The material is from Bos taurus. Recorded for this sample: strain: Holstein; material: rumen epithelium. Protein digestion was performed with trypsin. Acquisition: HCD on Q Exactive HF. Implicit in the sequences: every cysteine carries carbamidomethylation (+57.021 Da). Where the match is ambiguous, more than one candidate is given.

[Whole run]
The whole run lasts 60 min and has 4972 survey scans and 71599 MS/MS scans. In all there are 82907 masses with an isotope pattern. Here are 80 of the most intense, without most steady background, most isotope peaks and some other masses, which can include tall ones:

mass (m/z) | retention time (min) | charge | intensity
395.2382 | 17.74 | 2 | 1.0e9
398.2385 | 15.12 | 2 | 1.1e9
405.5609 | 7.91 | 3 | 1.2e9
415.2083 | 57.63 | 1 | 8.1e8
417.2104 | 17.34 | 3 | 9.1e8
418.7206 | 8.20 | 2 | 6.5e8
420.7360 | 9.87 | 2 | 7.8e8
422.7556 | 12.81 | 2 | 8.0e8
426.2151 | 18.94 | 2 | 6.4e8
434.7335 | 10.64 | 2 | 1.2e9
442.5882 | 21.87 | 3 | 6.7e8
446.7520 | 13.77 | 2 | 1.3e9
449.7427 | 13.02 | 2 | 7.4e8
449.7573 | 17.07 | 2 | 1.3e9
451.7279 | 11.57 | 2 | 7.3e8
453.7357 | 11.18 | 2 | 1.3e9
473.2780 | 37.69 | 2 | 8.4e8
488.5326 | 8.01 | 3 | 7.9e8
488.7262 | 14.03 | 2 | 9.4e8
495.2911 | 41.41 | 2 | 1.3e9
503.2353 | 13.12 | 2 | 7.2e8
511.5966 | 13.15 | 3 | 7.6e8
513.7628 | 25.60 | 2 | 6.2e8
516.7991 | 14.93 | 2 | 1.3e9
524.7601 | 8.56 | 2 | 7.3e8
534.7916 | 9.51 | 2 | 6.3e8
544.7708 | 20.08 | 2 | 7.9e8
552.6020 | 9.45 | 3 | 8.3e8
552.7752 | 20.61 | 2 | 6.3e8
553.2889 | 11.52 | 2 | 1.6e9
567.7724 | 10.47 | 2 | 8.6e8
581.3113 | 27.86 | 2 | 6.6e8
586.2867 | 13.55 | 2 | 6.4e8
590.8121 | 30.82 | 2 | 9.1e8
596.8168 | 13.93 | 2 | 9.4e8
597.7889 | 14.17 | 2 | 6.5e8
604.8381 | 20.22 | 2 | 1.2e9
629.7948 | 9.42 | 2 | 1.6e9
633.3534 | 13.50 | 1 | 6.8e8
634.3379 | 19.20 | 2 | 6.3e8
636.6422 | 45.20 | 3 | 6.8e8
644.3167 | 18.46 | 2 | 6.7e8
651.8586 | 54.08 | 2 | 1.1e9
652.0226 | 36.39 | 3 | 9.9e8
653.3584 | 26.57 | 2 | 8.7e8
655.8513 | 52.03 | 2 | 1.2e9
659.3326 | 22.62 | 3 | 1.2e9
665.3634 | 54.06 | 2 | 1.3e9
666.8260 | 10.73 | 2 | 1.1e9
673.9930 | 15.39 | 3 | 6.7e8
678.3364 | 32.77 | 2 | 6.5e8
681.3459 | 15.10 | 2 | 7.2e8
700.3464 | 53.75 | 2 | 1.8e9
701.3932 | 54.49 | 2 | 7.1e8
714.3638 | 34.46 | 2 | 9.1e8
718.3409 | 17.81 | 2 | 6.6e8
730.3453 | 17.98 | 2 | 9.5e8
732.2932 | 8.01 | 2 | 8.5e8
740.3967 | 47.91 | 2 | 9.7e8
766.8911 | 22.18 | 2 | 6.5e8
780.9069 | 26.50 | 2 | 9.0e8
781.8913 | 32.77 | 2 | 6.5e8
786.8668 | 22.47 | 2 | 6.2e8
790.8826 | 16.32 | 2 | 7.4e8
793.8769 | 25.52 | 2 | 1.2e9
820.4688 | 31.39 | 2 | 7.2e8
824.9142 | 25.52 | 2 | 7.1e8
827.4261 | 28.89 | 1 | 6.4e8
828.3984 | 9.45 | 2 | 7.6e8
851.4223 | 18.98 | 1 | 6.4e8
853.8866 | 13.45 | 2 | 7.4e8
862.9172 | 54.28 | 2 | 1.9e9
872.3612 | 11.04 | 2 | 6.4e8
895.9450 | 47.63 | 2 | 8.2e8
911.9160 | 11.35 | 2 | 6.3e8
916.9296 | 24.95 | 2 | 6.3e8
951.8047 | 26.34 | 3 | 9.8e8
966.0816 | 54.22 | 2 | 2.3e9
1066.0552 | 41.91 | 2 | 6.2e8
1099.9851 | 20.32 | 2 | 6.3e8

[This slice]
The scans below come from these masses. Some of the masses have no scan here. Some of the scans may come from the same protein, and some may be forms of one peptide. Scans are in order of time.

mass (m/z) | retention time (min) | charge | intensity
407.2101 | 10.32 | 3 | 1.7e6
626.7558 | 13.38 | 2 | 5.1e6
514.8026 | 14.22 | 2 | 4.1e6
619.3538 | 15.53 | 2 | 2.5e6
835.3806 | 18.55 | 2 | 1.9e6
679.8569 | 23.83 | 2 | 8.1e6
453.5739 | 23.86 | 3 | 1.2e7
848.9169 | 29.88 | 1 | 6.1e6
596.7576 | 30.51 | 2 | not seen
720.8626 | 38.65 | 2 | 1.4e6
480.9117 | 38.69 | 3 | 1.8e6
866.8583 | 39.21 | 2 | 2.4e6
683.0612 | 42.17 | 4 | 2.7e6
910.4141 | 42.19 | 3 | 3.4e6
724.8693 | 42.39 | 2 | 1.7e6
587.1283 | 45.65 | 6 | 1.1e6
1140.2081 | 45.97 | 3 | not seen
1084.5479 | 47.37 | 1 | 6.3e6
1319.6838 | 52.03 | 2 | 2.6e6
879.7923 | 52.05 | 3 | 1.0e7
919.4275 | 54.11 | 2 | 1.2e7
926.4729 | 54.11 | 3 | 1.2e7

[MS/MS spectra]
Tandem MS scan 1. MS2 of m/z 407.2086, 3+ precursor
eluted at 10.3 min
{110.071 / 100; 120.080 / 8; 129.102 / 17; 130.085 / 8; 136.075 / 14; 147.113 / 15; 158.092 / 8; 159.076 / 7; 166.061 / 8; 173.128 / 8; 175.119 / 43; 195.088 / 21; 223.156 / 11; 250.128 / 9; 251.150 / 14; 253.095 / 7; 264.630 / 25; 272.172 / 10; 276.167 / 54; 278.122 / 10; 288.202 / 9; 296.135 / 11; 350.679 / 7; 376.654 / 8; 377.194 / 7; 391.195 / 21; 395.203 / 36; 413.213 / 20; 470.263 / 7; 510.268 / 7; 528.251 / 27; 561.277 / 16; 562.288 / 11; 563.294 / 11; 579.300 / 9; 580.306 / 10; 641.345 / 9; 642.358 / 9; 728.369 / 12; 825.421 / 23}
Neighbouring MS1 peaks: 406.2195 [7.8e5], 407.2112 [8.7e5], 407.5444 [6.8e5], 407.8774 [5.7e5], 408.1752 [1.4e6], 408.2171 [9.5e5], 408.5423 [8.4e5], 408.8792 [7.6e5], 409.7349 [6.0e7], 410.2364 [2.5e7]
Peptide candidates:
- HGTVPSLHDTR [0.99]
From: Fibrillin-2 (FBN2, F1MTZ4)
Peak identities: {"110.071": "H immonium", "276.167": "y2", "175.119": "y1", "395.203": "b4", "528.251": "y4", "264.630": "y4++", "825.421": "y7", "195.088": "b2", "391.195": "y3", "413.213": "y7++", "561.277": "b6-H2O", "251.150": "internal-LH", "728.369": "y6", "223.156": "internal-LH-CO", "296.135": "b3", "278.122": "b3-H2O", "641.345": "y5", "158.092": "y1-NH3", "159.076": "internal-GT", "253.095": "internal-HD", "377.194": "b4-H2O"}

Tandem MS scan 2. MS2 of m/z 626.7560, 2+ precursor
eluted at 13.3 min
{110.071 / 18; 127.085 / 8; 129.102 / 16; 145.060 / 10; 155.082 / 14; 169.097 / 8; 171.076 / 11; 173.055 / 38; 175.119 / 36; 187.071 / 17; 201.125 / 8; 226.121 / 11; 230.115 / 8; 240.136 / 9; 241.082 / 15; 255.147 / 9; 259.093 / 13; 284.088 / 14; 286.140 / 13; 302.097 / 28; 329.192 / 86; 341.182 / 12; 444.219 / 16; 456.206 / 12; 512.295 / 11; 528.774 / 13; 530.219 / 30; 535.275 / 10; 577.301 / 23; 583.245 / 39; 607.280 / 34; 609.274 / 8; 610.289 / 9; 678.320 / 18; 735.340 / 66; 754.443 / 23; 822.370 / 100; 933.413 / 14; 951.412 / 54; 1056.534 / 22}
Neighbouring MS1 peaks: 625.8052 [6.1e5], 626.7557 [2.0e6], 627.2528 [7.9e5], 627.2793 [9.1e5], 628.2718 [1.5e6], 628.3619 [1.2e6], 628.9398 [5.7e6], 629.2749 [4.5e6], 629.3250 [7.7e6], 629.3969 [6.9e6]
Peptide candidates:
- DGEESGAYDGPR [0.99]
From: Protein disulfide-isomerase A3 (PDIA3, P38657)
Peak identities: {"822.370": "y8", "329.192": "y3", "735.340": "y7", "951.412": "y9", "173.055": "b2", "175.119": "y1", "607.280": "y5", "302.097": "b3", "678.320": "y6", "187.071": "internal-GE", "444.219": "y4", "241.082": "internal-EE-H2O", "284.088": "b3-H2O", "155.082": "internal-GP", "259.093": "internal-EE", "145.060": "a2", "255.147": "y2-NH3", "127.085": "internal-GP-CO"}

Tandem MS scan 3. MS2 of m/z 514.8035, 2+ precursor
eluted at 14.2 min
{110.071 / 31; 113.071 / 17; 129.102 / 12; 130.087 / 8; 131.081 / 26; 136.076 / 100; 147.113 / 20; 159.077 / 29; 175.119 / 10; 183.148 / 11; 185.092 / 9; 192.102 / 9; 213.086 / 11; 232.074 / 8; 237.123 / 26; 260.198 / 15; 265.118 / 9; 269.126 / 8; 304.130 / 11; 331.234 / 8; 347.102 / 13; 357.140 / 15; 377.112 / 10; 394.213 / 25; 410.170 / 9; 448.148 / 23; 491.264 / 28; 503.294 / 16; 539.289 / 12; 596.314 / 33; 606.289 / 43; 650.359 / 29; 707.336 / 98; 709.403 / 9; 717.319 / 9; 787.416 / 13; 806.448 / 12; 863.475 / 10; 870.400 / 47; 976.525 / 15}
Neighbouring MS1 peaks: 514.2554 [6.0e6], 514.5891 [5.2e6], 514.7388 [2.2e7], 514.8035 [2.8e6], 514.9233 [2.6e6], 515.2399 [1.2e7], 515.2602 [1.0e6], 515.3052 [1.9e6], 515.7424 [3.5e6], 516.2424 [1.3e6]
Peptide candidates:
- KLHFAVASR [0.90]
From: Protein disulfide-isomerase A3 (PDIA3, P38657)
Peak identities: {"110.071": "H immonium", "650.359": "y6", "394.213": "y7++", "503.294": "y5", "787.416": "y7", "175.119": "y1"}
Probably co-isolated: GTYTDCAIK, charge 2, m/z 514.74; its peaks: y1 147.113, b2 159.077, y2 260.198, y3 331.234, y4 491.264, y5 606.289, y6 707.336, y7 870.400

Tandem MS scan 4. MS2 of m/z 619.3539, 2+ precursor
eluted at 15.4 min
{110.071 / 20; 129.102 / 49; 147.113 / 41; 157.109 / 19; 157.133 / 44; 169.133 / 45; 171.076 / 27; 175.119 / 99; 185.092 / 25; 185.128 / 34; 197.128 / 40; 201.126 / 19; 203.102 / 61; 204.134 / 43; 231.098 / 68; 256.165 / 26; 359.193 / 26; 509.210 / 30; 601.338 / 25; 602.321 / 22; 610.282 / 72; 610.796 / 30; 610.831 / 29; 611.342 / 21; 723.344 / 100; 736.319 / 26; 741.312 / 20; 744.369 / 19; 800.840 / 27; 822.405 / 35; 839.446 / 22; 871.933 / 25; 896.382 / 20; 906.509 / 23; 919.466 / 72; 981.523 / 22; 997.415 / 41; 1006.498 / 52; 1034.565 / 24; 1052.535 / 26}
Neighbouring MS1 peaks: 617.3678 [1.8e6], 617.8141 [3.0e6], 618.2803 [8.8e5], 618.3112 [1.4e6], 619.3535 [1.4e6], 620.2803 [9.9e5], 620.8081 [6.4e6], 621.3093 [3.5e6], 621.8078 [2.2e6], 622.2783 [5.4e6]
Peptide candidates:
- RPLNPLASGQGK [0.90]
From: ERO1-like protein alpha (ERO1A, A5PJN2)
Peak identities: {"129.102": "y1-H2O", "204.134": "y2", "147.113": "y1", "610.831": "parent-NH3++", "1034.565": "b10", "906.509": "b9"}

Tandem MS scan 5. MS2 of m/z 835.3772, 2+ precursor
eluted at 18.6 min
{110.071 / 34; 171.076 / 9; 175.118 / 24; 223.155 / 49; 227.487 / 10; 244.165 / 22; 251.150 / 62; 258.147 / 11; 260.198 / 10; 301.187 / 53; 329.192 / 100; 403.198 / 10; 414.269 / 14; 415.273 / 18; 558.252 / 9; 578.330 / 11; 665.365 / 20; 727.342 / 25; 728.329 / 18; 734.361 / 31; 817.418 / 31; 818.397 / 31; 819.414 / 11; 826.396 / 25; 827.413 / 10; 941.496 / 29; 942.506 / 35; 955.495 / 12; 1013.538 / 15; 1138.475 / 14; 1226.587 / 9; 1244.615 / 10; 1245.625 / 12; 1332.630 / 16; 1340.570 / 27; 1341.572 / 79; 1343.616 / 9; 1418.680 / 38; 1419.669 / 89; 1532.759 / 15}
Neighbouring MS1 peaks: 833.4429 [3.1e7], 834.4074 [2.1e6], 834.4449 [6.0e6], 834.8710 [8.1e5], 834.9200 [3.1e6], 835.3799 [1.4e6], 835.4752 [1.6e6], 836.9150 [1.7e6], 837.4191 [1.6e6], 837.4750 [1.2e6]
Peptide candidates: no reliable match

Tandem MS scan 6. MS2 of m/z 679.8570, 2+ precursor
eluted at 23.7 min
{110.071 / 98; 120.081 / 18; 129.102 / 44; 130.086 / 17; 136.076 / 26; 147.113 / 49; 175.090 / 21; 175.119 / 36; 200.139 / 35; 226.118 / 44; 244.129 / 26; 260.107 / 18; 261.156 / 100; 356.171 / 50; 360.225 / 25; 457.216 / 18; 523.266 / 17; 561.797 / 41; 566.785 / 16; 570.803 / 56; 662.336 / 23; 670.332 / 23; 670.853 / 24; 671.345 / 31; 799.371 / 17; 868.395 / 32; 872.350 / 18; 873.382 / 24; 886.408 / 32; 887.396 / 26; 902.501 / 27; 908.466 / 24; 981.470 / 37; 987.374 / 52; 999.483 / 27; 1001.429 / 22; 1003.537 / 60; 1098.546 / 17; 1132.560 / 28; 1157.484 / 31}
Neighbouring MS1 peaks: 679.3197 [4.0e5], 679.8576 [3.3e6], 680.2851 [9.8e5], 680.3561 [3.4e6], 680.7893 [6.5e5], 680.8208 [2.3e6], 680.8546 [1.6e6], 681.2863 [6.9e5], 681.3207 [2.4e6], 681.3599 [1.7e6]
Peptide candidates:
- FAHTNVESLVNK [0.99]
From: Protein disulfide-isomerase A3 (PDIA3, P38657)
Peak identities: {"261.156": "y2", "110.071": "H immonium", "1003.537": "y9", "570.803": "y10++", "356.171": "b3", "147.113": "y1", "129.102": "y1-H2O", "561.797": "y10-H2O++", "981.470": "b9-H2O", "886.408": "b8", "868.395": "b8-H2O", "671.345": "parent-NH3++", "902.501": "y8", "999.483": "b9", "244.129": "y2-NH3", "360.225": "y3", "670.853": "parent-H2O++", "670.332": "b6", "120.081": "F immonium", "457.216": "b4", "1098.546": "b10", "799.371": "b7", "130.086": "y1-NH3"}

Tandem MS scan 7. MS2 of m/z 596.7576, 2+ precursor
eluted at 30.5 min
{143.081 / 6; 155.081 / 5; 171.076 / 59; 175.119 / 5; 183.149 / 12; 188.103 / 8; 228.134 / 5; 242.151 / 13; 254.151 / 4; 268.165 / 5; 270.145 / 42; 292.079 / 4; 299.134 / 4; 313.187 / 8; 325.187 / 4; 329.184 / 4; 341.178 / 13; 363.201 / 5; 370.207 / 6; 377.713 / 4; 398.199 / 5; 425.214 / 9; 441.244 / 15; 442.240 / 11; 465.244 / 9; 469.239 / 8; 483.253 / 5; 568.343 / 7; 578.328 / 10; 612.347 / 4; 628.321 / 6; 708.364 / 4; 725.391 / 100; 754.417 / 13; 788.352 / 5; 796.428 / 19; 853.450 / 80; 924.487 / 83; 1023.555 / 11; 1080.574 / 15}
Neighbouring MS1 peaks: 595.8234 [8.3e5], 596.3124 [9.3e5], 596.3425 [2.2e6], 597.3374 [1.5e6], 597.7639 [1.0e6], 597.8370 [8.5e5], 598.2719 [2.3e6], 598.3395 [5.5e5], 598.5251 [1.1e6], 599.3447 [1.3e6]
Peptide candidates:
- MCICPPGMAR [0.70]
From: Fibrillin-2 (FBN2, F1MTZ4), if the peptide is right
Peak identities: {"628.321": "y6", "788.352": "y7", "175.119": "y1", "292.079": "b2"}

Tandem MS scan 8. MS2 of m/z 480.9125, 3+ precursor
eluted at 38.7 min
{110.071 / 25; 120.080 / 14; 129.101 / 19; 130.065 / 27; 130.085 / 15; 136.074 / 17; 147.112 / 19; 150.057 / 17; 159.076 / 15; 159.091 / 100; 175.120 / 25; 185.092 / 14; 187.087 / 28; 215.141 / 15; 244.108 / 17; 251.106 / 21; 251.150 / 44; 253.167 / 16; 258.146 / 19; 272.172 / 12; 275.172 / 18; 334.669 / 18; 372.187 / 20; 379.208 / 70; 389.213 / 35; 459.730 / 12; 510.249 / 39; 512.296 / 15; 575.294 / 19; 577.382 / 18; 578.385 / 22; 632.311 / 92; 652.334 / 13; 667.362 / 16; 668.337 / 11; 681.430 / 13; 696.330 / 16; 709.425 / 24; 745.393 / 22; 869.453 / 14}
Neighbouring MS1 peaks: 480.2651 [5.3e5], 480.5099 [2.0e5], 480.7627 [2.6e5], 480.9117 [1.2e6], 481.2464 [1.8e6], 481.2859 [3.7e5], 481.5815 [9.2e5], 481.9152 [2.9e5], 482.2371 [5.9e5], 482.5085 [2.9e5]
Peptide candidates:
- LHQMWLGWNQK [0.99]
From: Perilipin (PLIN3, Q3SX32)
Peak identities: {"159.091": "W immonium", "632.311": "y5", "379.208": "b3", "251.150": "b2", "510.249": "b4", "389.213": "y3", "110.071": "H immonium", "745.393": "y6", "372.187": "y3-NH3", "258.146": "y2-NH3", "575.294": "y4", "129.101": "y1-H2O", "147.112": "y1", "275.172": "y2", "244.108": "internal-GW", "696.330": "b5", "130.085": "y1-NH3", "668.337": "a5"}

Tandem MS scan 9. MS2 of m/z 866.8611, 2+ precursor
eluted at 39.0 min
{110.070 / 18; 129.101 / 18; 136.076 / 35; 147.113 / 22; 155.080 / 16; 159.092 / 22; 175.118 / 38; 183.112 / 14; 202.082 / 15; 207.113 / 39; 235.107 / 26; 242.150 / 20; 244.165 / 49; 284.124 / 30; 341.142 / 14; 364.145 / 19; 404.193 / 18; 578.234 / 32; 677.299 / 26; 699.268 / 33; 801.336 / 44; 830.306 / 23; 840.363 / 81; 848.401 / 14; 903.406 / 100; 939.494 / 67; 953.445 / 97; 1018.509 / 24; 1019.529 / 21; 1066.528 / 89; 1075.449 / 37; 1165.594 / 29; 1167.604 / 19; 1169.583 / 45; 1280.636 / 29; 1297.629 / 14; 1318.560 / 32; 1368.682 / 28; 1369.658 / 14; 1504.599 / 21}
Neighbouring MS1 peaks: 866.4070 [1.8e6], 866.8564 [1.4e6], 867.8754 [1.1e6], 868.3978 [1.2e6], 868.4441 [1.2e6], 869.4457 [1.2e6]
Peptide candidates:
- MPGEGWGDPCELCPK [0.99]
From: Fibrillin-2 (FBN2, F1MTZ4)
Peak identities: {"903.406": "y7", "244.165": "y2", "801.336": "y14++", "1075.449": "y9", "1318.560": "y11", "284.124": "internal-PGE", "830.306": "b8", "159.092": "W immonium", "147.113": "y1", "1504.599": "y13", "404.193": "y3", "129.101": "y1-H2O", "341.142": "internal-PGEG"}

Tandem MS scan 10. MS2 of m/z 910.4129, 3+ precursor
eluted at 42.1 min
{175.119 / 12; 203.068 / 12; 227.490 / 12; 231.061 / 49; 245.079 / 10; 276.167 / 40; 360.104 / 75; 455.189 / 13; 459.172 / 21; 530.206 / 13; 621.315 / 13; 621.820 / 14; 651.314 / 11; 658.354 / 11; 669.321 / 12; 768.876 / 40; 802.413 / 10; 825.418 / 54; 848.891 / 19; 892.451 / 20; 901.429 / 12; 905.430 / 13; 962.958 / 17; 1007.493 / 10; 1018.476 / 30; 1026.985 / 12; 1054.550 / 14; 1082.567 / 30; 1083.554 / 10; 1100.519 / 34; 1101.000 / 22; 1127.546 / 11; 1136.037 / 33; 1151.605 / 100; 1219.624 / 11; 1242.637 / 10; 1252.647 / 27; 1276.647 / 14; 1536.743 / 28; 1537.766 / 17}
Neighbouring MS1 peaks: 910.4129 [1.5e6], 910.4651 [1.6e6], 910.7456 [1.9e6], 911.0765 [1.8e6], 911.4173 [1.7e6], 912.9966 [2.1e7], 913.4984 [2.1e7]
Against scan 1, this peptide measures about 1509.61 Da heavier. Recurring here: that scan's y1, y2 and y7.
Peptide candidates:
- DDEVAFQDLCPYGHGTVPSLHDTR [0.99]
From: Fibrillin-2 (FBN2, F1MTZ4)
Peak identities: {"360.104": "b3", "825.418": "y7", "231.061": "b2", "276.167": "y2", "768.876": "y14++", "1100.519": "y19++", "1136.037": "y20++", "1018.476": "y18-NH3++", "1082.567": "y10", "1536.743": "y14", "459.172": "b4", "848.891": "y15++", "962.958": "y17++", "1276.647": "y12", "905.430": "y16++", "530.206": "b5", "1026.985": "y18++", "175.119": "y1", "203.068": "a2", "651.314": "internal-PSLHDT", "1219.624": "y11", "245.079": "internal-DE"}
Probably co-isolated: DGPNALTPPPTTPEWVK, charge 2, m/z 910.46; its peaks: b5 455.189, y5 658.354, b7 669.321, y9 1054.550, y10 1151.605

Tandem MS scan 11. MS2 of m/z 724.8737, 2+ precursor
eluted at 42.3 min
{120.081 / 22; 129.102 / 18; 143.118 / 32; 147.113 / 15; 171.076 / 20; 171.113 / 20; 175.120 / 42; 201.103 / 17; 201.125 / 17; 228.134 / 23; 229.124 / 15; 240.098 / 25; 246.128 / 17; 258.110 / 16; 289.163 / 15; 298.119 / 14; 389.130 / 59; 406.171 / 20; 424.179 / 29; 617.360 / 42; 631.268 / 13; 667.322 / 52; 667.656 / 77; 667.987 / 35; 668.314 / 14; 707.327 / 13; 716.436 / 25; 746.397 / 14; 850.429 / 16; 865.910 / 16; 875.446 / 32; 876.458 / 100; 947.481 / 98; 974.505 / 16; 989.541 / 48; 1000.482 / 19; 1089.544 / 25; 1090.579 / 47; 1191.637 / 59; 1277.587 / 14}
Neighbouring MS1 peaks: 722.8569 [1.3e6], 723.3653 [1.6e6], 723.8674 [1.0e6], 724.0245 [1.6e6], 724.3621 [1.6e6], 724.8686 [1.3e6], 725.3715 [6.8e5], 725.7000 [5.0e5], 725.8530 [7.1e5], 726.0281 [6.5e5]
Peptide candidates:
- EQTTLCVSILER [0.99]
From: 26S proteasome non-ATPase regulatory subunit 5 (PSMD5, Q0P5A6)
Peak identities: {"876.458": "y7", "1191.637": "y10", "989.541": "y8", "1090.579": "y9", "175.120": "y1", "617.360": "y5", "716.436": "y6", "240.098": "b2-H2O", "258.110": "b2"}

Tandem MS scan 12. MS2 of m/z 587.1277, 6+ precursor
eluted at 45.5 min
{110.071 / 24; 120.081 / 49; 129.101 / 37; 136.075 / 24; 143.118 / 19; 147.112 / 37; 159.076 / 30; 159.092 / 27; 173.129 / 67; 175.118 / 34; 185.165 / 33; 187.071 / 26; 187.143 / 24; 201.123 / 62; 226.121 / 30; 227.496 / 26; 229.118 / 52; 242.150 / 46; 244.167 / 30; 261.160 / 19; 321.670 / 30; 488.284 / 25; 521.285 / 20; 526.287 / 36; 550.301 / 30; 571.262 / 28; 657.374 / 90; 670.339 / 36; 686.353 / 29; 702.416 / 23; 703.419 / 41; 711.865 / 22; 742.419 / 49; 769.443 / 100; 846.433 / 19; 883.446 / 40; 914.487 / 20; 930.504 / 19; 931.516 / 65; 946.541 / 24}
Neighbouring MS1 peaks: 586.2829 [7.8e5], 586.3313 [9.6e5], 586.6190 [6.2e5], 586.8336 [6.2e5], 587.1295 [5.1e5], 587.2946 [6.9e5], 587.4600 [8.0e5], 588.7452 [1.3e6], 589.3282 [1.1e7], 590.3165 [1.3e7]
Compared with scan 6, this peptide measures about 2159.02 Da heavier. Shared peaks include scan 6's b6, y1 and y2.
Peptide candidates:
- FAHTNVESLVNKYDDDGEGITLFRPSHLTNK [0.60]
From: Protein disulfide-isomerase A3 (PDIA3, P38657), if the peptide is right
Peak identities: {"657.374": "y11++", "120.081": "F immonium", "742.419": "y13++", "129.101": "y1-H2O", "147.112": "y1", "670.339": "b6", "550.301": "y9++", "571.262": "b5", "136.075": "Y immonium", "110.071": "H immonium", "261.160": "y2"}

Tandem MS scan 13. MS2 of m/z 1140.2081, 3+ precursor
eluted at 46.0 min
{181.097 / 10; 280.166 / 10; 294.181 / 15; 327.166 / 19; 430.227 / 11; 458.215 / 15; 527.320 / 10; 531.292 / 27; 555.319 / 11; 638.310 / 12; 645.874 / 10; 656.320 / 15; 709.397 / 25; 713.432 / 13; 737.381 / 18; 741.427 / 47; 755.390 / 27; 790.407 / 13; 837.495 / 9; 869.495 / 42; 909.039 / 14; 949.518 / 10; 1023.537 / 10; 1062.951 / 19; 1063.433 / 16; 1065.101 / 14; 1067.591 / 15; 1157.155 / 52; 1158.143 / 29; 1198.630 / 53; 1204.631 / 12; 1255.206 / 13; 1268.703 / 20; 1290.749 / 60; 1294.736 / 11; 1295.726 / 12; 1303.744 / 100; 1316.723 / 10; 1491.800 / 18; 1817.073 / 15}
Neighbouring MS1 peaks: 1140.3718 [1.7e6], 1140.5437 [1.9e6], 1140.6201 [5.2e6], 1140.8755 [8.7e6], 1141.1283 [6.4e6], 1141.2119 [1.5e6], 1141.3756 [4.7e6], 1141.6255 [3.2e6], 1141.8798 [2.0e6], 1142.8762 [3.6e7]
Peptide candidates:
- KSTYSLSSILTLPSSEYQSHDAYTCEVSHK [0.60]
From: IGK protein (IGK, Q05B55), if the peptide is right
Peak identities: {"1062.951": "y18++", "1294.736": "b12"}

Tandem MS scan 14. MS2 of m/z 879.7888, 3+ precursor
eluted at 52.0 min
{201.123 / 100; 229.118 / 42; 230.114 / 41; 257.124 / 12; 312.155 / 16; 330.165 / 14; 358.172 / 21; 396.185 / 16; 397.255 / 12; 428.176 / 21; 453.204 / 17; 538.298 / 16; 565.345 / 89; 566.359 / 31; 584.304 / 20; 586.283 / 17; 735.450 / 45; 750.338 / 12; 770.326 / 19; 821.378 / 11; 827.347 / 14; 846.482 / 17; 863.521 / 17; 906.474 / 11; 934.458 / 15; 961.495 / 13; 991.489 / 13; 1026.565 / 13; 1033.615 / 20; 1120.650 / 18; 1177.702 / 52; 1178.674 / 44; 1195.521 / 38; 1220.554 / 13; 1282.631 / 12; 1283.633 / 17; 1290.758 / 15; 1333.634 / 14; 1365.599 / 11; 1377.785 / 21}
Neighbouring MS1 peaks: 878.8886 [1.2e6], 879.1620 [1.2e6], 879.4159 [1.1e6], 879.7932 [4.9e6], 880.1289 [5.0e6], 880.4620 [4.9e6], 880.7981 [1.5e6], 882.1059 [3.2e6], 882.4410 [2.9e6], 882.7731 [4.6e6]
Peptide candidates:
- DITQQLQTTCASLGSGLQGLPAHIK [0.90]
From: Perilipin (PLIN3, Q3SX32)
Peak identities: {"201.123": "a2", "565.345": "y5", "735.450": "y7", "229.118": "b2", "230.114": "internal-TQ", "1377.785": "y14", "358.172": "internal-TQQ", "1033.615": "y10", "1120.650": "y11", "586.283": "b5", "846.482": "y8-NH3", "312.155": "b3-H2O", "1290.758": "y13", "330.165": "b3", "961.495": "y19-NH3++", "397.255": "y3", "257.124": "internal-QQ"}

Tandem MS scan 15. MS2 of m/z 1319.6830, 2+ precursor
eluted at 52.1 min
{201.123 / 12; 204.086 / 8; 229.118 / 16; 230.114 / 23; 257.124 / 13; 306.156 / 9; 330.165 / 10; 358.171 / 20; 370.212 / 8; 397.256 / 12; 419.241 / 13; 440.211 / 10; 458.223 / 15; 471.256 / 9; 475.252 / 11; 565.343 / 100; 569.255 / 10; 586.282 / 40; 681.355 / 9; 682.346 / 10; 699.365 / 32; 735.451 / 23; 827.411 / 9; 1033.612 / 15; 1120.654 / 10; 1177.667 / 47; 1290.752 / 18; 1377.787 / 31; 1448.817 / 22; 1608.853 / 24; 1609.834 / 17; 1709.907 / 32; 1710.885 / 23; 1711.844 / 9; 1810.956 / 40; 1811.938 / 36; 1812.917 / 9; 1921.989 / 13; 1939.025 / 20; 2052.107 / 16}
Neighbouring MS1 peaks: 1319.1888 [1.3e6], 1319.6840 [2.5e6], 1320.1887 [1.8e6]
Peptide candidates:
- DITQQLQTTCASLGSGLQGLPAHIK isolated at M+1 [0.99]
From: Perilipin (PLIN3, Q3SX32)
Peak identities: {"565.343": "y5", "1177.667": "y12", "586.282": "b5", "1810.956": "y18", "699.365": "b6", "1709.907": "y17", "1377.787": "y14", "1608.853": "y16", "735.451": "y7", "230.114": "internal-TQ", "1448.817": "y15", "1939.025": "y19", "358.171": "internal-TQQ", "1290.752": "y13", "2052.107": "y20", "229.118": "b2", "1033.612": "y10", "458.223": "b4", "1921.989": "y19-NH3", "257.124": "internal-QQ", "419.241": "internal-LPAH", "201.123": "a2", "397.256": "y3", "330.165": "b3", "682.346": "b6-NH3", "440.211": "b4-H2O", "1120.654": "y11", "569.255": "b5-NH3", "306.156": "internal-PAH", "471.256": "internal-ITQQ", "681.355": "b6-H2O"}

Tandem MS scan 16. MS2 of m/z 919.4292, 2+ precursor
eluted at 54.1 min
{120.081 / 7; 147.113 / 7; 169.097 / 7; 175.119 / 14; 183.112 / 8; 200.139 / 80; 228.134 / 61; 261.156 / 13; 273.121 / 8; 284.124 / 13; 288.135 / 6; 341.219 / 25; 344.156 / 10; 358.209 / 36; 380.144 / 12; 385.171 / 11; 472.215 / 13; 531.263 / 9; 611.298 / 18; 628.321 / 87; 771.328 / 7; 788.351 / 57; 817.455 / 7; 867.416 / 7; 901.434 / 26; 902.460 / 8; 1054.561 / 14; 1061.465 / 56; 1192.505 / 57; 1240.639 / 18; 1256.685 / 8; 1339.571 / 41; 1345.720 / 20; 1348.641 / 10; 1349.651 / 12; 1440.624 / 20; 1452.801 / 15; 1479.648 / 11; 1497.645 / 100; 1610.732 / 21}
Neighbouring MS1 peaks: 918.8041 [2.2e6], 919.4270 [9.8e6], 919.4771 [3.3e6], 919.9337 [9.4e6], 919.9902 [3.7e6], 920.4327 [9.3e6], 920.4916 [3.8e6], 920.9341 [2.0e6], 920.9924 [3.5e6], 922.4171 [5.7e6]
Peptide candidates:
- NLIGTFMCICPPGMAR [0.99]
From: Fibrillin-2 (FBN2, F1MTZ4)
Peak identities: {"1497.645": "y13", "628.321": "y6", "200.139": "a2", "228.134": "b2", "1192.505": "y10", "788.351": "y7", "1061.465": "y9", "1339.571": "y11", "901.434": "y8", "341.219": "b3", "1610.732": "y14", "1440.624": "y12", "611.298": "y6-NH3", "175.119": "y1", "1479.648": "y13-H2O", "531.263": "y5", "120.081": "F immonium", "771.328": "y7-NH3"}

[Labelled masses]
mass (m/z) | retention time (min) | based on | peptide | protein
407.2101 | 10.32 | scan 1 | HGTVPSLHDTR | FBN2
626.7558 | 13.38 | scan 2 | DGEESGAYDGPR | PDIA3
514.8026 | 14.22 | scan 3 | KLHFAVASR | PDIA3
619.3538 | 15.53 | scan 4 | RPLNPLASGQGK | ERO1A
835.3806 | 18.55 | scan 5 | unknown | -
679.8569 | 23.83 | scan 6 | FAHTNVESLVNK | PDIA3
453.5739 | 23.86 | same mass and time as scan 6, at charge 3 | FAHTNVESLVNK | PDIA3
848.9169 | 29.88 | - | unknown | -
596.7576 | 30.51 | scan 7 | MCICPPGMAR (uncertain) | FBN2, if the peptide is right
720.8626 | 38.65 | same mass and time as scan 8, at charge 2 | LHQMWLGWNQK | PLIN3
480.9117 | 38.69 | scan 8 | LHQMWLGWNQK | PLIN3
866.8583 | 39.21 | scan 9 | MPGEGWGDPCELCPK | FBN2
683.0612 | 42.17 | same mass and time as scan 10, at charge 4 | DDEVAFQDLCPYGHGTVPSLHDTR | FBN2
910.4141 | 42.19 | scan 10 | DDEVAFQDLCPYGHGTVPSLHDTR | FBN2
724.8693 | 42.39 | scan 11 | EQTTLCVSILER | PSMD5
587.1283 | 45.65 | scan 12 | FAHTNVESLVNKYDDDGEGITLFRPSHLTNK (uncertain) | PDIA3, if the peptide is right
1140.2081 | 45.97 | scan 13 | KSTYSLSSILTLPSSEYQSHDAYTCEVSHK (uncertain) | IGK, if the peptide is right
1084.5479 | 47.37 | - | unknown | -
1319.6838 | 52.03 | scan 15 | DITQQLQTTCASLGSGLQGLPAHIK isolated at M+1 | PLIN3
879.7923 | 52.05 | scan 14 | DITQQLQTTCASLGSGLQGLPAHIK | PLIN3
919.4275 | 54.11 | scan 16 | NLIGTFMCICPPGMAR | FBN2
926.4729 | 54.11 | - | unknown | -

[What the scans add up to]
- Scans 1, 9, 10 and 16: 4 peptides of Fibrillin-2 (FBN2, F1MTZ4). These scans cover residues 2131-2169 and 2314-2329 of its 2912 residues. Scan 7 may belong here too.
- Scans 2, 3 and 6: 3 peptides of Protein disulfide-isomerase A3 (PDIA3, P38657). These scans cover residues 108-119, 184-195 and 296-304 of its 505 residues. Scan 12 may belong here too.
- Scans 8, 14 and 15: 2 peptides of Perilipin (PLIN3, Q3SX32). These scans cover residues 301-311 and 336-360 of its 438 residues.